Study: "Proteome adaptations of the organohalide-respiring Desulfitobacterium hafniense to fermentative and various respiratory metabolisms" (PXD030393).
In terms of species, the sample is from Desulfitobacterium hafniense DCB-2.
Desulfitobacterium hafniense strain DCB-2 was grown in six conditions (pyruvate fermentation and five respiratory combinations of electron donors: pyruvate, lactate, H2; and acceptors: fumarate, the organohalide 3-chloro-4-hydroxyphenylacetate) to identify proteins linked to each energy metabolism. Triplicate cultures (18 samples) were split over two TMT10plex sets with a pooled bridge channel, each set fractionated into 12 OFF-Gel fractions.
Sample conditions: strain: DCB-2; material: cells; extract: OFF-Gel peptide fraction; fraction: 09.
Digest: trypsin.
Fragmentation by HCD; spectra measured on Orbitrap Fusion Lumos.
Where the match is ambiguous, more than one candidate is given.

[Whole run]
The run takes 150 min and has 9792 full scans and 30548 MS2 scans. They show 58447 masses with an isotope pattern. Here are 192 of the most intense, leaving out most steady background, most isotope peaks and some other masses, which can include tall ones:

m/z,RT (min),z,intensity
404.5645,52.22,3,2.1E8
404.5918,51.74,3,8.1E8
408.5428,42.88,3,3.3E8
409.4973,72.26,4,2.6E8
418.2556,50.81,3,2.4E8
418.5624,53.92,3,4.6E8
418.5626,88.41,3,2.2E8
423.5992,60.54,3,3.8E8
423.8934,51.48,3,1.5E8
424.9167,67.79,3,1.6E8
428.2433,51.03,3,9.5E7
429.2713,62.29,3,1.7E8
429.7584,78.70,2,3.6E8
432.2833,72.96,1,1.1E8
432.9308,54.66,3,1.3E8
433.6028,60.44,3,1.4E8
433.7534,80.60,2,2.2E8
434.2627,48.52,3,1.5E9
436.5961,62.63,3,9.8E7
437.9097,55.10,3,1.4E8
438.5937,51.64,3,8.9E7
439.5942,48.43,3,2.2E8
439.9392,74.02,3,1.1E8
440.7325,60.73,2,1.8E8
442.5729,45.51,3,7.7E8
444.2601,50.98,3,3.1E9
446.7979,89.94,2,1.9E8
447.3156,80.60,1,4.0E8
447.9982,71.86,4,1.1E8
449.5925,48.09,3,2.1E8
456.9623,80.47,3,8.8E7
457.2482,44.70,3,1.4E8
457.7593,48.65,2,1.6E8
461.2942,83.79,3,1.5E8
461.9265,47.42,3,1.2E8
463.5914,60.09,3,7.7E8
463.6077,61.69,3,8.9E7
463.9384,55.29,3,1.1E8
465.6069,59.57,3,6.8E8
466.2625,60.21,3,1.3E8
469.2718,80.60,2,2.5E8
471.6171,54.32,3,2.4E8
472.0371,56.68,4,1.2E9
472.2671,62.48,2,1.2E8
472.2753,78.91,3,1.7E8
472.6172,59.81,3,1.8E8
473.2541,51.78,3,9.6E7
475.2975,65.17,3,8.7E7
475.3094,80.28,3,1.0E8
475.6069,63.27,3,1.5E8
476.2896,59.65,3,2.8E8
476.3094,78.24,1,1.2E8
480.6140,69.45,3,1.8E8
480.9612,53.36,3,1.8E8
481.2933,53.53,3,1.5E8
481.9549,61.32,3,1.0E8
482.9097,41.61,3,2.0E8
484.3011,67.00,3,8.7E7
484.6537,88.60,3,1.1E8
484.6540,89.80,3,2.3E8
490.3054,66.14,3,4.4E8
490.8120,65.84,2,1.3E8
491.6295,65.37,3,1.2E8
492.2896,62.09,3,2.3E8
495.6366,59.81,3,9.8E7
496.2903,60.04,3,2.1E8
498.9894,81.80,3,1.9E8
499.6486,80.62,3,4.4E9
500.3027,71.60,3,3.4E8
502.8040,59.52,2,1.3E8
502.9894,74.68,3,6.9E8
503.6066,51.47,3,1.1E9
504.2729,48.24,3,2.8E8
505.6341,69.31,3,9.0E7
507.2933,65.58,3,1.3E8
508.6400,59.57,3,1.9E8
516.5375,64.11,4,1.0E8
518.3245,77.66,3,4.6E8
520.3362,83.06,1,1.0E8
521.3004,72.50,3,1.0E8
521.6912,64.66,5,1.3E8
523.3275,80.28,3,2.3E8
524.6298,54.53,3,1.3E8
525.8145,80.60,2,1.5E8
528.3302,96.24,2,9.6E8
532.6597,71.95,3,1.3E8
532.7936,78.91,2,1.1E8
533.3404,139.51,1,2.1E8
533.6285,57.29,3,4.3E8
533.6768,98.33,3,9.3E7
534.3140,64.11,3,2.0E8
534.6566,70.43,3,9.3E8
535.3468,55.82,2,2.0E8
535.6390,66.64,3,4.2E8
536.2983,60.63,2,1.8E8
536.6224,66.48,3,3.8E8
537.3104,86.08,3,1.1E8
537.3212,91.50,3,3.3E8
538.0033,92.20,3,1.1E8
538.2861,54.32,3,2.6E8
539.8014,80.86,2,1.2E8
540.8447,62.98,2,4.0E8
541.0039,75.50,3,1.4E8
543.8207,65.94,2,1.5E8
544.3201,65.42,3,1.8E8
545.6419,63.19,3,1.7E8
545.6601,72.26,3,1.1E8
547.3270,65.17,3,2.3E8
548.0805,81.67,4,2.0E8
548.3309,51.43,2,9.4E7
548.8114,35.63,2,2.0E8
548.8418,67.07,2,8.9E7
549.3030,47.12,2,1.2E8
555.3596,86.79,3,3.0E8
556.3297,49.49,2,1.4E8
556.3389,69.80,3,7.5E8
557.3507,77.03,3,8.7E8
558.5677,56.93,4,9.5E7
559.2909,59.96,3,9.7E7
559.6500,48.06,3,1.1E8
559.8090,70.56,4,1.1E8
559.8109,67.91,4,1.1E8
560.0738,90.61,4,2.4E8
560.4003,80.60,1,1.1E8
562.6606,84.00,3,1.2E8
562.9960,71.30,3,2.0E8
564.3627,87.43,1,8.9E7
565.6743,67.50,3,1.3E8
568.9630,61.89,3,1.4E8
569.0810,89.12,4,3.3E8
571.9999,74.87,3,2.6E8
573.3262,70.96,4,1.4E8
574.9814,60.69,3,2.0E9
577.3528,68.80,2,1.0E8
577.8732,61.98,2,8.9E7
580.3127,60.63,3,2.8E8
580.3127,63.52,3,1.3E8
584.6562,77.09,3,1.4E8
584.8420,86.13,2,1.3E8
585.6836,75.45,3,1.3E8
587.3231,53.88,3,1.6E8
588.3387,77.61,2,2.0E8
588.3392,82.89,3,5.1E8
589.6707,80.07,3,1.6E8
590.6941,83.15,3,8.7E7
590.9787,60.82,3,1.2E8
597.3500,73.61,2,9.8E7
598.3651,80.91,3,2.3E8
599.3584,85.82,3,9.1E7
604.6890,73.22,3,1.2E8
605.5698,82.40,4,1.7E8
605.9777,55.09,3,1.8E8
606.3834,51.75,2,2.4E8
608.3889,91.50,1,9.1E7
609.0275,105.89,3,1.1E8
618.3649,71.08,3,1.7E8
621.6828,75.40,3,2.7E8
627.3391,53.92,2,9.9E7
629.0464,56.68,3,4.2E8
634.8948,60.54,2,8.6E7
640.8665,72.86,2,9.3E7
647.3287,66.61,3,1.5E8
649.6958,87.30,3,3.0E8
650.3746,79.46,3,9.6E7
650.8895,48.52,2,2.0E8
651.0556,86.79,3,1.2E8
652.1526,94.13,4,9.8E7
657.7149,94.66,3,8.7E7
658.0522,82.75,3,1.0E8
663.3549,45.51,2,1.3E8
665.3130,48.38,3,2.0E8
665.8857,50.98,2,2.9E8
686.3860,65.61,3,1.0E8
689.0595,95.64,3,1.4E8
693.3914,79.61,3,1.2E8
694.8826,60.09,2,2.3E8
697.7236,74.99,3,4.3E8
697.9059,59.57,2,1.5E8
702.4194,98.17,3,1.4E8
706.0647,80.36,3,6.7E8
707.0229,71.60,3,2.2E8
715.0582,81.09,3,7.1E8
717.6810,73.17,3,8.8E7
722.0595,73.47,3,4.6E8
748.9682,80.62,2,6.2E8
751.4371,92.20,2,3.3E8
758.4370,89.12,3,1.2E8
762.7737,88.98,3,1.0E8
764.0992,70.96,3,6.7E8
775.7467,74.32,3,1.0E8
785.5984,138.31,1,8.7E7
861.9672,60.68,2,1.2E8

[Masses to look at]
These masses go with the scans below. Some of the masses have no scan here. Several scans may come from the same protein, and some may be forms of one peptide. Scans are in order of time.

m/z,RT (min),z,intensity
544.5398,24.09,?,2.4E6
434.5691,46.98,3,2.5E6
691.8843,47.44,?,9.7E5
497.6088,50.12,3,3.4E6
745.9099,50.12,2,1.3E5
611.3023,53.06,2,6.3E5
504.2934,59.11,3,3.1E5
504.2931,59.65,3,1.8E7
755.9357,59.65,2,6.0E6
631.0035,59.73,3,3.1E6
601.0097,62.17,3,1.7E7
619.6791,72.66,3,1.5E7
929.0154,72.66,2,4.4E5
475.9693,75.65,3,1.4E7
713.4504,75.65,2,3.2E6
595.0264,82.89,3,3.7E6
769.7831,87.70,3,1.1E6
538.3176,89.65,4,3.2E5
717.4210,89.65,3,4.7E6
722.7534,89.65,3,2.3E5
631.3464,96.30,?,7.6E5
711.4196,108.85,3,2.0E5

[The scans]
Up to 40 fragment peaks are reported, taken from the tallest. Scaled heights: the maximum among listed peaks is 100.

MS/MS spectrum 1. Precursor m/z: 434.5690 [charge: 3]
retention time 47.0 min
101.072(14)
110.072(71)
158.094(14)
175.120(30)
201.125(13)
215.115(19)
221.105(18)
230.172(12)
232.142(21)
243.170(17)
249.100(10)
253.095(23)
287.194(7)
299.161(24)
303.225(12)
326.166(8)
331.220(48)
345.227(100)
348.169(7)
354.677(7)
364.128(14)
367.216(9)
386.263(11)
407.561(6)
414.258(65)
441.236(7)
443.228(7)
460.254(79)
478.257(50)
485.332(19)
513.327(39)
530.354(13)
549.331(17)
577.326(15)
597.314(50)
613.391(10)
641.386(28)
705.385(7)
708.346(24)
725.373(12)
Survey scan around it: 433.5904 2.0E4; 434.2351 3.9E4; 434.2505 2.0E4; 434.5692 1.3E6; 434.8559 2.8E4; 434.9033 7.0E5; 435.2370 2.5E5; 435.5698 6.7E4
Fragment assignments: y1 +R = 175.12 | y2 +G = 232.14 | y3 +I = 345.23 | y4 +D = 460.25 | y5 +H = 597.31 | y5(2+) = 299.16 | y6 +Q = 725.37 | b1 +[TMT6plex]-T = 331.22 | b2 +M[Oxidation] = 478.26 | b3 +V = 577.33 | b4 +Q = 705.39 | y1-17 = 158.09 | y2-17 = 215.12 | y4-17 = 443.23 | y6-17 = 708.35 | y6-17(2+) = 354.68 | b2-64 = 414.26 | b3-64 = 513.33 | b4-64 = 641.39 | a1 = 303.23 | a3 = 549.33 | internal HD = 253.10 | imm Q = 101.07 | imm H = 110.07 | intact tag = 230.17
Possible peptides:
1. [TMT6plex]-TM[Oxidation]VQHDIGR (prob. 0.99)
Protein: Polynucleotide adenylyltransferase region (Dhaf_3428, B8FPL4)

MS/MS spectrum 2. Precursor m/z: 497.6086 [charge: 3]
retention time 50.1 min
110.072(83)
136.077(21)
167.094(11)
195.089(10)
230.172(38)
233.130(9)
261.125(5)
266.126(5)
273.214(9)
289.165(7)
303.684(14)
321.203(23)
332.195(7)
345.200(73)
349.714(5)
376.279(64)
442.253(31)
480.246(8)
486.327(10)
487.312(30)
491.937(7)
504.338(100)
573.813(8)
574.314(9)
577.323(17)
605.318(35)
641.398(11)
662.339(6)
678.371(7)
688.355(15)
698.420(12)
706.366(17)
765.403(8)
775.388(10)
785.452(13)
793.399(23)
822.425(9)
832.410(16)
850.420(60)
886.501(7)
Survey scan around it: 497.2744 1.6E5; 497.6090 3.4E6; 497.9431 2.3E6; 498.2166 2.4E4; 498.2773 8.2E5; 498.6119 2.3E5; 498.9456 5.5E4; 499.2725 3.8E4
Fragment assignments: y1 +K[TMT6plex] = 376.28 | y2 +Q = 504.34 | y3 +H = 641.40 | y3(2+) = 321.20 | y4 +G = 698.42 | y4(2+) = 349.71 | y5 +S = 785.45 | y6 +T = 886.50 | y8(2+) +PY = 573.81 | b1 +[TMT6plex]-D = 345.20 | b2 +P = 442.25 | b3 +Y = 605.32 | b4 +T = 706.37 | b5 +S = 793.40 | b6 +G = 850.42 | y2-18 = 486.33 | y2-17 = 487.31 | b4-18 = 688.36 | b5-18 = 775.39 | b6-18 = 832.41 | a3 = 577.32 | a4 = 678.37 | a5 = 765.40 | a6 = 822.43 | precursor-17(3+) = 491.94 | internal GH-28 = 167.09 | internal GH = 195.09 | internal PY-28 = 233.13 | internal PY = 261.13 | internal HQ = 266.13 | imm H = 110.07 | imm Y = 136.08 | intact tag = 230.17 | y8(2+)+i = 574.31
Possible peptides:
1. [TMT6plex]-DPYTSGHQK[TMT6plex] (prob. 0.99)
Protein: Putative PAS/PAC sensor protein (Dhaf_1612, B8FPD5)

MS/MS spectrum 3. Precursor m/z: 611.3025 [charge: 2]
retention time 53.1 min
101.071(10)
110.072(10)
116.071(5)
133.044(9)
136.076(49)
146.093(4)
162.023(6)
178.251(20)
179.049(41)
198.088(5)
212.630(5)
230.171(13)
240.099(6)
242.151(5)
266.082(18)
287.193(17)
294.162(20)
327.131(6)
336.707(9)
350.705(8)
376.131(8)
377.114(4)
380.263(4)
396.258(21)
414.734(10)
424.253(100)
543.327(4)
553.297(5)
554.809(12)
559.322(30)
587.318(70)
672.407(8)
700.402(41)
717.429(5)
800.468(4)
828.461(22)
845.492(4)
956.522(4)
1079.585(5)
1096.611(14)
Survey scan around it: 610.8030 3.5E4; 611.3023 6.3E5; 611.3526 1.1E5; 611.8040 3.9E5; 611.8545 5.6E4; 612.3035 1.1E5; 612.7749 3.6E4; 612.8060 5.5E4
Fragment assignments: y1 +C[Carbamidomethyl] = 179.05 | y2 +S = 266.08 | b1 +[TMT6plex]-G = 287.19 | b2 +H = 424.25 | b3 +Y = 587.32 | b4 +L = 700.40 | b4(2+) = 350.71 | b5 +Q = 828.46 | b5(2+) = 414.73 | b6 +Q = 956.52 | y3-18 = 376.13 | y3-17 = 377.11 | a2 = 396.26 | a3 = 559.32 | a4 = 672.41 | a5 = 800.47 | internal LQ = 242.15 | imm Q = 101.07 | imm H = 110.07 | imm C(cam) = 133.04 | imm Y = 136.08 | intact tag = 230.17
Possible peptides:
1. [TMT6plex]-GHYLQQSC[Carbamidomethyl] (prob. 0.99)
Protein: 2-amino-4-hydroxy-6-hydroxymethyldihydropteridine diphosphokinase (Dhaf_0153, B8FZD8)

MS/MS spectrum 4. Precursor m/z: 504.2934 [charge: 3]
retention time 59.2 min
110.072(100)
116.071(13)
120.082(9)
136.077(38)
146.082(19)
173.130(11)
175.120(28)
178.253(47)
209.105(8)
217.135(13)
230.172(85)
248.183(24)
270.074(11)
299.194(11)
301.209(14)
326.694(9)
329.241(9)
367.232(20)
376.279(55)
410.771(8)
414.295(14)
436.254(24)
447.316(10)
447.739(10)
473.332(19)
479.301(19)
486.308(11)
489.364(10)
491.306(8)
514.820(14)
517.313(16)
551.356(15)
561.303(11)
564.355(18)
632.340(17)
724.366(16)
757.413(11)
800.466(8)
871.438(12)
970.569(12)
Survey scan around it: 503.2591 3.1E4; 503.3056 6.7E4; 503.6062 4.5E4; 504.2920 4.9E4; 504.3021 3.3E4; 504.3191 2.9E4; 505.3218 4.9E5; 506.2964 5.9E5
Fragment assignments: y1 +R = 175.12 | y5 = 517.31 | y6 +D = 632.34 | b1 +[TMT6plex]-A = 301.21 | b2 +I = 414.30 | b3 +H = 551.36 | imm H = 110.07 | intact tag = 230.17
Possible peptides:
1. [TMT6plex]-AIHQTVDGTALR (prob. 0.99)
Protein: Polynucleotide adenylyltransferase region (Dhaf_3428, B8FPL4)

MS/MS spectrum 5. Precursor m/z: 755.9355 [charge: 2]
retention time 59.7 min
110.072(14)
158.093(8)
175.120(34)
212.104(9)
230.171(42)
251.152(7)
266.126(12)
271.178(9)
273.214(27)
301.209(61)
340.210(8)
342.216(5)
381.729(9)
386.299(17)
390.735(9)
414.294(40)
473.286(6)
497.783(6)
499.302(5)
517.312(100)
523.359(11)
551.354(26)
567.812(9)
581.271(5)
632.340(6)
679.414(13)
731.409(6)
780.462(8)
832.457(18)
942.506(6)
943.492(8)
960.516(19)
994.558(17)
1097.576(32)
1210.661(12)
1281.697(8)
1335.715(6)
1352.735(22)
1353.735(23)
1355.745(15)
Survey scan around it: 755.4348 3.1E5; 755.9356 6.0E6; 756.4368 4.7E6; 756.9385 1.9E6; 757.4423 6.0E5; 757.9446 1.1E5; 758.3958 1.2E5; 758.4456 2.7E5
Same neutral mass as scan 4, in a different charge state and at about the same time. The peaks in common include scan 4's b1, b2, b3, y1, y5 and y6.
Fragment assignments: y1 +R = 175.12 | y5 = 517.31 | y6 +D = 632.34 | y7 +V = 731.41 | y8 +T = 832.46 | y9 +Q = 960.52 | y10 +H = 1097.58 | y11 +I = 1210.66 | b1 +[TMT6plex]-A = 301.21 | b2 +I = 414.29 | b3 +H = 551.35 | b4 +Q = 679.41 | b5 +T = 780.46 | b7 +VD = 994.56 | b7(2+) = 497.78 | y1-17 = 158.09 | y2-17 = 271.18 | y3-17 = 342.22 | y5-18 = 499.30 | y9-18 = 942.51 | y9-17 = 943.49 | b9-18(2+) = 567.81 | a1 = 273.21 | a2 = 386.30 | a3 = 523.36 | internal IH = 251.15 | internal HQ = 266.13 | imm H = 110.07 | intact tag = 230.17
Possible peptides:
1. [TMT6plex]-AIHQTVDGTALR (prob. 0.99)
Protein: Polynucleotide adenylyltransferase region (Dhaf_3428, B8FPL4)

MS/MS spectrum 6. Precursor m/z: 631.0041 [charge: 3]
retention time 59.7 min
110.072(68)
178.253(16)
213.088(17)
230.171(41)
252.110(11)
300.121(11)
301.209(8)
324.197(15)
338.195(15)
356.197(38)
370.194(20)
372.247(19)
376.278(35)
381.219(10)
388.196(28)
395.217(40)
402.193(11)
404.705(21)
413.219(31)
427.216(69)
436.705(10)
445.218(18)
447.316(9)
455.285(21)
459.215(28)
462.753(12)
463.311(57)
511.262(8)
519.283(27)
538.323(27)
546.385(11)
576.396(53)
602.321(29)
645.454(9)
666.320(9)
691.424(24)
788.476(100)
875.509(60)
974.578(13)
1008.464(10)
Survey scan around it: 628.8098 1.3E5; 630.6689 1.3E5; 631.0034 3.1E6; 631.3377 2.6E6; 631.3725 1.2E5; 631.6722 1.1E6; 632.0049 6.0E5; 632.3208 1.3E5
Fragment assignments: y1 +K[TMT6plex] = 376.28 | y2 +S = 463.31 | y3 +I = 576.40 | y4 +D = 691.42 | y5 +P = 788.48 | y6 +S = 875.51 | y7 +V = 974.58 | b1 +[TMT6plex]-A = 301.21 | b2 +A = 372.25 | b3 +M[Oxidation] = 519.28 | b4 +M[Oxidation] = 666.32 | b5(2+) +H = 402.19 | b6(2+) +N = 459.22 | b3-64 = 455.29 | b4-64 = 602.32 | internal PD = 213.09 | internal HN = 252.11 | internal SPD = 300.12 | imm H = 110.07 | intact tag = 230.17
Possible peptides:
1. [TMT6plex]-AAM[Oxidation]M[Oxidation]HNVSPDISK[TMT6plex] (prob. 0.99)
Protein: Molydopterin dinucleotide-binding region (Dhaf_1904, B8FQQ5)

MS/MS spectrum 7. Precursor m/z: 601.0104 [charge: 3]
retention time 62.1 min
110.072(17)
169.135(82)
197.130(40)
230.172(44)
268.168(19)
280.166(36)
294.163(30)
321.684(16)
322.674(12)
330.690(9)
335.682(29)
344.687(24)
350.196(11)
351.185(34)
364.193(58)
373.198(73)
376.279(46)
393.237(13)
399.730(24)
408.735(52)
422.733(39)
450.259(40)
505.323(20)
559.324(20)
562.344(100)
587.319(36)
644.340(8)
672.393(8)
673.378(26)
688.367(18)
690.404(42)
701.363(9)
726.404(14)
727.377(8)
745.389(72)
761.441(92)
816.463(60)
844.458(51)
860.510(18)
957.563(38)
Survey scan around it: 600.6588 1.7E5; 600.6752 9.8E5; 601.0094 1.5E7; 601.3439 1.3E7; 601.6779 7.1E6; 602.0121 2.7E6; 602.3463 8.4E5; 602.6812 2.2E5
Fragment assignments: y1 +K[TMT6plex] = 376.28 | y2 +E = 505.32 | y3 +G = 562.34 | y4 +Q = 690.40 | y5 +A = 761.44 | y6 +V = 860.51 | y7 +P = 957.56 | b1 +[TMT6plex]-Y = 393.24 | b2 +G = 450.26 | b3 +H = 587.32 | b3(2+) = 294.16 | b4 +T = 688.37 | b4(2+) = 344.69 | b5 +G = 745.39 | b5(2+) = 373.20 | b6 +V = 844.46 | b6(2+) = 422.73 | y4-18 = 672.39 | y4-17 = 673.38 | b4-18(2+) = 335.68 | b5-18 = 727.38 | b5-18(2+) = 364.19 | a3 = 559.32 | a6 = 816.46 | internal VP-28 = 169.14 | internal VP = 197.13 | internal PVA = 268.17 | imm H = 110.07 | intact tag = 230.17
Possible peptides:
1. [TMT6plex]-YGHTGVPVAQGEK[TMT6plex] (prob. 0.99)
Protein: Polynucleotide adenylyltransferase region (Dhaf_3428, B8FPL4)

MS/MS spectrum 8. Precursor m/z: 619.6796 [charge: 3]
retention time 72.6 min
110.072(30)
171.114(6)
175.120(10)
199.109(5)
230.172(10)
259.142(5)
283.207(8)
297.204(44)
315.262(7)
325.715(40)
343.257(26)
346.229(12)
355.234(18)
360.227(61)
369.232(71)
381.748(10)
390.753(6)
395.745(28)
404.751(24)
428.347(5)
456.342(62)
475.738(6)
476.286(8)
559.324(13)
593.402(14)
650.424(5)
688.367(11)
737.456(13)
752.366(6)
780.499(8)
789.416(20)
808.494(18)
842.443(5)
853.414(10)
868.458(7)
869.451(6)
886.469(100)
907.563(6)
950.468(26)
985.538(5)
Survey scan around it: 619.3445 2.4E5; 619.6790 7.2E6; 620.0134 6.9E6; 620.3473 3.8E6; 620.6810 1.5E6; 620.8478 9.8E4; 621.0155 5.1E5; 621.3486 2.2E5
Fragment assignments: y1 +R = 175.12 | y4 +SLT = 476.29 | y6 +EM[Oxidation] = 752.37 | y7 +T = 853.41 | y8 +P = 950.47 | y8(2+) = 475.74 | b1 +[TMT6plex]-I = 343.26 | b2 +I = 456.34 | b3 +H = 593.40 | b3(2+) = 297.20 | b4 +G = 650.42 | b4(2+) = 325.72 | b5 +S = 737.46 | b5(2+) = 369.23 | b6 +A = 808.49 | b6(2+) = 404.75 | b7 +V = 907.56 | y2-17 = 259.14 | y5-64 = 559.32 | y6-64 = 688.37 | y7-64 = 789.42 | y8-64 = 886.47 | y9-64 = 985.54 | b5-18(2+) = 360.23 | b6-18(2+) = 395.75 | a1 = 315.26 | a2 = 428.35 | a6 = 780.50 | internal AV = 171.11 | internal PT = 199.11 | imm H = 110.07 | intact tag = 230.17
Possible peptides:
1. [TMT6plex]-IIHGSAVPTEM[Oxidation]SLTR (prob. 0.99)
Protein: Polynucleotide adenylyltransferase region (Dhaf_3428, B8FPL4)

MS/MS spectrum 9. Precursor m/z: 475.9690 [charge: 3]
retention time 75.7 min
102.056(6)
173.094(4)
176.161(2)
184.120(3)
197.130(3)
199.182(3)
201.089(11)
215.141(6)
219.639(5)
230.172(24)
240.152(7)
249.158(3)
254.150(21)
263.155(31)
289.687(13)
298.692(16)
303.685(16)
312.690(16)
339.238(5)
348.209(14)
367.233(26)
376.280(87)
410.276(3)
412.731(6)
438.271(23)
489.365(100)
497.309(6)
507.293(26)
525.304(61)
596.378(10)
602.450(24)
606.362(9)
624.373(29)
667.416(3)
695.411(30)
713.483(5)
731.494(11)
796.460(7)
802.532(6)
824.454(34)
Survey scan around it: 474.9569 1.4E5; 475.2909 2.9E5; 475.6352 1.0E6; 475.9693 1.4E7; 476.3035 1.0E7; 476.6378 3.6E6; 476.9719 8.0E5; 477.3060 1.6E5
Fragment assignments: y1 +K[TMT6plex] = 376.28 | y2 +L = 489.37 | y3 +I = 602.45 | y4 +E = 731.49 | y5 +A = 802.53 | b1 +[TMT6plex]-H = 367.23 | b1(2+) = 184.12 | b2 +A = 438.27 | b2(2+) = 219.64 | b3 +S = 525.30 | b3(2+) = 263.16 | b4 +V = 624.37 | b4(2+) = 312.69 | b5 +A = 695.41 | b5(2+) = 348.21 | b6 +E = 824.45 | b6(2+) = 412.73 | y4-18 = 713.48 | b3-18 = 507.29 | b3-18(2+) = 254.15 | b4-18 = 606.36 | b4-18(2+) = 303.69 | a1 = 339.24 | a2 = 410.28 | a3 = 497.31 | a4 = 596.38 | a5 = 667.42 | a6 = 796.46 | internal AE-28 = 173.09 | internal AE = 201.09 | imm E = 102.06 | intact tag = 230.17
Possible peptides:
1. [TMT6plex]-HASVAEILK[TMT6plex] (prob. 0.99)
Protein: Polynucleotide adenylyltransferase region (Dhaf_3428, B8FPL4)

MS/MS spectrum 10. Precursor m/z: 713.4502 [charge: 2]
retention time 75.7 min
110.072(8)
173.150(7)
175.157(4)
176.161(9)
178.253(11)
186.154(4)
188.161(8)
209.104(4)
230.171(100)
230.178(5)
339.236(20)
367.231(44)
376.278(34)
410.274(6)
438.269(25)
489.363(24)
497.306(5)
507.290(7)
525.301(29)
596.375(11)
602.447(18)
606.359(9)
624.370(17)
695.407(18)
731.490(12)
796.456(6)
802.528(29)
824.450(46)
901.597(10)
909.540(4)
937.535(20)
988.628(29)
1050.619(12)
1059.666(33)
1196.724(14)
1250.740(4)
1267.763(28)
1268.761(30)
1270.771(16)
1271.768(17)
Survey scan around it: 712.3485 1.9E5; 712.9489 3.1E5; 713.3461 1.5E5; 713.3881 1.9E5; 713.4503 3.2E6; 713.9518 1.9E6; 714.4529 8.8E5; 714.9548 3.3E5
Same neutral mass as scan 9, at another charge and at about the same time. Shared peaks include scan 9's b4, b5, b6, y1, y2, y3, y4 and y5.
Fragment assignments: y1 +K[TMT6plex] = 376.28 | y2 +L = 489.36 | y3 +I = 602.45 | y4 +E = 731.49 | y5 +A = 802.53 | y6 +V = 901.60 | y7 +S = 988.63 | y8 +A = 1059.67 | b1 +[TMT6plex]-H = 367.23 | b2 +A = 438.27 | b3 +S = 525.30 | b4 +V = 624.37 | b5 +A = 695.41 | b6 +E = 824.45 | b7 +I = 937.54 | b8 +L = 1050.62 | b3-18 = 507.29 | b4-18 = 606.36 | a1 = 339.24 | a2 = 410.27 | a3 = 497.31 | a4 = 596.38 | a6 = 796.46 | a7 = 909.54 | imm H = 110.07 | intact tag = 230.17
Possible peptides:
1. [TMT6plex]-HASVAEILK[TMT6plex] (prob. 0.99)
Protein: Polynucleotide adenylyltransferase region (Dhaf_3428, B8FPL4)

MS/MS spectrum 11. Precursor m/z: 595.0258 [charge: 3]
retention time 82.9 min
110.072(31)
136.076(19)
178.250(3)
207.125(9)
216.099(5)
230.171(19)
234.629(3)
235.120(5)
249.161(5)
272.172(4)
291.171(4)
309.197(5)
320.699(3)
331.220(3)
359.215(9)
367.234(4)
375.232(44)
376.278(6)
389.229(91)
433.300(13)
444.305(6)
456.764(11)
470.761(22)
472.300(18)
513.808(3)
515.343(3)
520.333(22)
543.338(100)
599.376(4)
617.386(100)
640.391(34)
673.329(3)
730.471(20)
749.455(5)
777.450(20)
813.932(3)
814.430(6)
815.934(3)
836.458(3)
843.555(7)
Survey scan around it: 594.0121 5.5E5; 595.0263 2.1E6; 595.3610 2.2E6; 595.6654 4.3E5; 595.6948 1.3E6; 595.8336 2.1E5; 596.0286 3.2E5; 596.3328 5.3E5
Fragment assignments: y1 +K[TMT6plex] = 376.28 | y2 +G = 433.30 | y3 +S = 520.33 | y4 +P = 617.39 | y4(2+) = 309.20 | y5 +L = 730.47 | y6 +I = 843.56 | b1 +[TMT6plex]-E = 359.22 | b2 +I = 472.30 | b3 +A = 543.34 | b4 +P = 640.39 | b5 +H = 777.45 | b5(2+) = 389.23 | b6(2+) +Y = 470.76 | y4-18 = 599.38 | a1 = 331.22 | a2 = 444.31 | a3 = 515.34 | a5 = 749.46 | internal PH-28 = 207.13 | internal PH = 235.12 | imm H = 110.07 | imm Y = 136.08 | intact tag = 230.17
Possible peptides:
1. [TMT6plex]-EIAPHYILPSGK[TMT6plex] (prob. 0.99)
Protein: 2-amino-4-hydroxy-6-hydroxymethyldihydropteridine diphosphokinase (Dhaf_0153, B8FZD8)

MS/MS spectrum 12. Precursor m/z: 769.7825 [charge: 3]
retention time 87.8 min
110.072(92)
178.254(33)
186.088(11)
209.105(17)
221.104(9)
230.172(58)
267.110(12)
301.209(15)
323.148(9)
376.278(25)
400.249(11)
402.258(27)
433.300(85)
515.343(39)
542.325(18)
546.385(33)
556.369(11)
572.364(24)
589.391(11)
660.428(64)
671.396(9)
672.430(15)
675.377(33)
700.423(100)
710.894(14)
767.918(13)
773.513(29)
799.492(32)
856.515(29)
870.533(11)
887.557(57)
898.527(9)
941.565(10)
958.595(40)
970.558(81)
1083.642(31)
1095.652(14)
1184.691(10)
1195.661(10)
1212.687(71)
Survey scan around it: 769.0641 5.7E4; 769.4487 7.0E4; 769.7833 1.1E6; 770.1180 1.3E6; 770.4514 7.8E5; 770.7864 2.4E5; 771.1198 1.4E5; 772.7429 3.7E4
Fragment assignments: y1 +K[TMT6plex] = 376.28 | y2 +G = 433.30 | y3 +I = 546.39 | y4 +N = 660.43 | y5 +I = 773.51 | y6 +N = 887.56 | y7 +A = 958.60 | y8 +H = 1095.65 | b1 +[TMT6plex]-A = 301.21 | b2 +T = 402.26 | b3 +I = 515.34 | b4 +G = 572.36 | b5 +Q = 700.42 | b6 +V = 799.49 | b7 +G = 856.52 | b8 +N = 970.56 | b9 +L = 1083.64 | b10 +E = 1212.69 | b11(2+) +H = 675.38 | b12(2+) +A = 710.89 | b13(2+) +N = 767.92 | y6-17 = 870.53 | y7-17 = 941.57 | b10-17 = 1195.66 | a5 = 672.43 | a10 = 1184.69 | internal GQ = 186.09 | internal HA = 209.11 | internal EH = 267.11 | internal HAN = 323.15 | imm H = 110.07 | intact tag = 230.17
Possible peptides:
1. [TMT6plex]-ATIGQVGNLEHANINIGK[TMT6plex] (prob. 0.75)

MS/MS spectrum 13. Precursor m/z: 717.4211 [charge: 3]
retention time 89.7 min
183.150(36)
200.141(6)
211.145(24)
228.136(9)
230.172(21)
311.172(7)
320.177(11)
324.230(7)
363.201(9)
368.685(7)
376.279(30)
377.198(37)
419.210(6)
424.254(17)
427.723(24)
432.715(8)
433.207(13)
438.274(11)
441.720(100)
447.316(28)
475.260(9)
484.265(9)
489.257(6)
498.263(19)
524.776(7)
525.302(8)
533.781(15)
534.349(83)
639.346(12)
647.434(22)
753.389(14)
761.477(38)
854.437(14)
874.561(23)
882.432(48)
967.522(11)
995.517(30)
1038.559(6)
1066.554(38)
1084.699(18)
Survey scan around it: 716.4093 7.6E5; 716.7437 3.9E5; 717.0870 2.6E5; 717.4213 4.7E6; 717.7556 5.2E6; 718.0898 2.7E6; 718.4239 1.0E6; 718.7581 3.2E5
Fragment assignments: y1 +K[TMT6plex] = 376.28 | y2 +A = 447.32 | y3 +S = 534.35 | y4 +I = 647.43 | y5 +N = 761.48 | y6 +L = 874.56 | y8 +PI = 1084.70 | b2 +[TMT6plex]-GH = 424.25 | b3 +T = 525.30 | b4 +N = 639.35 | b4(2+) = 320.18 | b5 +N = 753.39 | b5(2+) = 377.20 | b6 +E = 882.43 | b6(2+) = 441.72 | b7 +I = 995.52 | b7(2+) = 498.26 | b8 +A = 1066.55 | b8(2+) = 533.78 | b4-18(2+) = 311.17 | b5-17(2+) = 368.69 | b6-18(2+) = 432.72 | b6-17(2+) = 433.21 | b7-18(2+) = 489.26 | b8-18(2+) = 524.78 | a6 = 854.44 | a7 = 967.52 | a8 = 1038.56 | internal PI-28 = 183.15 | internal LN-28 = 200.14 | internal PI = 211.15 | internal LN = 228.14 | internal PIL = 324.23 | internal PILN = 438.27 | intact tag = 230.17
Possible peptides:
1. [TMT6plex]-GHTNNEIAPILNISAK[TMT6plex] (prob. 0.99)
Protein: Stage 0 sporulation protein A homolog (Dhaf_1205, B8G148)

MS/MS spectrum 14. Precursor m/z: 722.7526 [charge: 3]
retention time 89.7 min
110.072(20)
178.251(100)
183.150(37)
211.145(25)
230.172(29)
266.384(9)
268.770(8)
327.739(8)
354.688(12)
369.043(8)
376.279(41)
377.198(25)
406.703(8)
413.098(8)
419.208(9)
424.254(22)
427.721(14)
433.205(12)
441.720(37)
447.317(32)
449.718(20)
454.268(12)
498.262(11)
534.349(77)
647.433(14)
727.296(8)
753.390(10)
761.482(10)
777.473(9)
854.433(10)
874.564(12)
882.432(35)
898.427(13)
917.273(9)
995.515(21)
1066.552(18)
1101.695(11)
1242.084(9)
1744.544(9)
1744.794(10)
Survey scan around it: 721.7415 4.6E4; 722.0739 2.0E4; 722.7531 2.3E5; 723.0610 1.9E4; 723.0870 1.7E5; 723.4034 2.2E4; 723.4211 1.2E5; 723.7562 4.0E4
Fragment assignments: y1 +K[TMT6plex] = 376.28 | y5 = 777.47 | b2 +[TMT6plex]-GH = 424.25 | b5 +TNN = 753.39 | b5(2+) = 377.20 | b6 +E = 882.43 | b6(2+) = 441.72 | b7 +I = 995.52 | b7(2+) = 498.26 | b8 +A = 1066.55 | b6-17(2+) = 433.21 | a6 = 854.43 | imm H = 110.07 | intact tag = 230.17
Possible peptides:
1. [TMT6plex]-GHTNNEIAPILNISSK[TMT6plex] (prob. 0.90)
Protein: a variant or close relative of Stage 0 sporulation protein A homolog (Dhaf_1205, B8G148)

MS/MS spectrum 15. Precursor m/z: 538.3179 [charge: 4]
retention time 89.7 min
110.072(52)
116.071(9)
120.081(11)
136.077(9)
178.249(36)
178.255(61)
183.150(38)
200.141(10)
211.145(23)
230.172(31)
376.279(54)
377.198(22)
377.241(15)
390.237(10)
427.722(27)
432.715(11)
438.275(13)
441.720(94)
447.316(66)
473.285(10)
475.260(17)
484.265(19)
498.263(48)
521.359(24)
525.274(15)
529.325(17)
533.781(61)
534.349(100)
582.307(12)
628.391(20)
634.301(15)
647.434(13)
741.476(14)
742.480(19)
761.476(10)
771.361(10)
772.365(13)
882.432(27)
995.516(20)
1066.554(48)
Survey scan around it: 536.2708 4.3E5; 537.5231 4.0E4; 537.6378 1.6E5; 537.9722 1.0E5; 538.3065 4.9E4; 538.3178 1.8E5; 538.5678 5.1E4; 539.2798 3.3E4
The same neutral mass as scan 13, at another charge and at about the same time. Shared peaks include that scan's b7(2+), b8, b8(2+), y1, y2, y3, y4 and y5.
Fragment assignments: y1 +K[TMT6plex] = 376.28 | y2 +A = 447.32 | y3 +S = 534.35 | y4 +I = 647.43 | y5 +N = 761.48 | b5(2+) = 377.20 | b6 +E = 882.43 | b6(2+) = 441.72 | b7 +I = 995.52 | b7(2+) = 498.26 | b8 +A = 1066.55 | b8(2+) = 533.78 | b9(2+) +P = 582.31 | b6-18(2+) = 432.72 | internal PI-28 = 183.15 | internal PI = 211.15 | internal PILN = 438.28 | imm H = 110.07 | intact tag = 230.17
Possible peptides:
1. [TMT6plex]-GHTNNEIAPILNISAK[TMT6plex] (prob. 0.99)
Protein: Stage 0 sporulation protein A homolog (Dhaf_1205, B8G148)

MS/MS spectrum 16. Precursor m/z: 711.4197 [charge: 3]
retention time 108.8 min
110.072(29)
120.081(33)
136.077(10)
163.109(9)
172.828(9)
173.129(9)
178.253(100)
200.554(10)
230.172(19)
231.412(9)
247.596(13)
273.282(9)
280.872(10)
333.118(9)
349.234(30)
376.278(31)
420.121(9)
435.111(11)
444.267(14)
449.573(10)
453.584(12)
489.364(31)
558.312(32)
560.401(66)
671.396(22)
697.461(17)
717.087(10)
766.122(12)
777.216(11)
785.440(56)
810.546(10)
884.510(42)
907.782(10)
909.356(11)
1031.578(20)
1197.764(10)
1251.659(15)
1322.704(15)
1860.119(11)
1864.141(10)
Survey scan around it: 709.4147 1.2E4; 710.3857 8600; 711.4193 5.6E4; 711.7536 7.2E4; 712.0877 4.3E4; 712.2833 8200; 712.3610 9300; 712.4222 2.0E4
Fragment assignments: y1 +K[TMT6plex] = 376.28 | y2 +I = 489.36 | y3 +A = 560.40 | y4 +H = 697.46 | y4(2+) = 349.23 | y5 +I = 810.55 | b2 +[TMT6plex]-VD = 444.27 | b3 +N = 558.31 | b4 +I = 671.40 | b5 +N = 785.44 | b6 +V = 884.51 | b7 +F = 1031.58 | b9 +YG = 1251.66 | b10 +A = 1322.70 | imm H = 110.07 | imm F = 120.08 | imm Y = 136.08 | intact tag = 230.17
Possible peptides:
1. [TMT6plex]-VDNINVFYGAIHAIK[TMT6plex] (prob. 0.99)
Protein: ABC transporter related (Dhaf_4922, B8G0I0)

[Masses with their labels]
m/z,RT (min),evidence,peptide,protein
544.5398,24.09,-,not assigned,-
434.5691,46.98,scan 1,[TMT6plex]-TM[Oxidation]VQHDIGR,Polynucleotide adenylyltransferase region (B8FPL4)
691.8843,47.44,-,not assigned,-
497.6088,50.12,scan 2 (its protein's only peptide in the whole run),[TMT6plex]-DPYTSGHQK[TMT6plex],Putative PAS/PAC sensor protein (B8FPD5) (rests on one peptide)
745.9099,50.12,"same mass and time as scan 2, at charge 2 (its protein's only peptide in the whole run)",[TMT6plex]-DPYTSGHQK[TMT6plex],Putative PAS/PAC sensor protein (B8FPD5) (rests on one peptide)
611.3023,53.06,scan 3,[TMT6plex]-GHYLQQSC[Carbamidomethyl],2-amino-4-hydroxy-6-hydroxymethyldihydropteridine diphosphokinase (B8FZD8)
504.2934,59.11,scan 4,[TMT6plex]-AIHQTVDGTALR,Polynucleotide adenylyltransferase region (B8FPL4)
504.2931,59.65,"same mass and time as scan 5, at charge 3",[TMT6plex]-AIHQTVDGTALR,Polynucleotide adenylyltransferase region (B8FPL4)
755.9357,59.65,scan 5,[TMT6plex]-AIHQTVDGTALR,Polynucleotide adenylyltransferase region (B8FPL4)
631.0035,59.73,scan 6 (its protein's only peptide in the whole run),[TMT6plex]-AAM[Oxidation]M[Oxidation]HNVSPDISK[TMT6plex],Molydopterin dinucleotide-binding region (B8FQQ5) (rests on one peptide)
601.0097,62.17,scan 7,[TMT6plex]-YGHTGVPVAQGEK[TMT6plex],Polynucleotide adenylyltransferase region (B8FPL4)
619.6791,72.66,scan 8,[TMT6plex]-IIHGSAVPTEM[Oxidation]SLTR,Polynucleotide adenylyltransferase region (B8FPL4)
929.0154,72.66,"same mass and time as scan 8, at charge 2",[TMT6plex]-IIHGSAVPTEM[Oxidation]SLTR,Polynucleotide adenylyltransferase region (B8FPL4)
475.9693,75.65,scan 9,[TMT6plex]-HASVAEILK[TMT6plex],Polynucleotide adenylyltransferase region (B8FPL4)
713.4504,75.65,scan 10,[TMT6plex]-HASVAEILK[TMT6plex],Polynucleotide adenylyltransferase region (B8FPL4)
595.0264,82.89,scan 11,[TMT6plex]-EIAPHYILPSGK[TMT6plex],2-amino-4-hydroxy-6-hydroxymethyldihydropteridine diphosphokinase (B8FZD8)
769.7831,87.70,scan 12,[TMT6plex]-ATIGQVGNLEHANINIGK[TMT6plex] (uncertain),-
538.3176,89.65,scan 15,[TMT6plex]-GHTNNEIAPILNISAK[TMT6plex],Stage 0 sporulation protein A homolog (B8G148)
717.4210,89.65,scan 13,[TMT6plex]-GHTNNEIAPILNISAK[TMT6plex],Stage 0 sporulation protein A homolog (B8G148)
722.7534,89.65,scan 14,[TMT6plex]-GHTNNEIAPILNISSK[TMT6plex],a variant or close relative of Stage 0 sporulation protein A homolog (B8G148)
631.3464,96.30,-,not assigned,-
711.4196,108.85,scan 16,[TMT6plex]-VDNINVFYGAIHAIK[TMT6plex],ABC transporter related (B8G0I0)

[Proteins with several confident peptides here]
- Scans 1, 4, 5, 7, 8, 9 and 10: 5 peptides of Polynucleotide adenylyltransferase region (Dhaf_3428, B8FPL4). These scans cover residues 283-291, 334-346, 392-400, 421-435 and 806-817 of its 873 residues.
- Scans 3 and 11: 2 peptides of 2-amino-4-hydroxy-6-hydroxymethyldihydropteridine diphosphokinase (Dhaf_0153, B8FZD8). These scans cover residues 15-22 and 129-140 of its 157 residues.
- Scans 13, 14 and 15: 2 peptides of Stage 0 sporulation protein A homolog (Dhaf_1205, B8G148) or of its close relatives.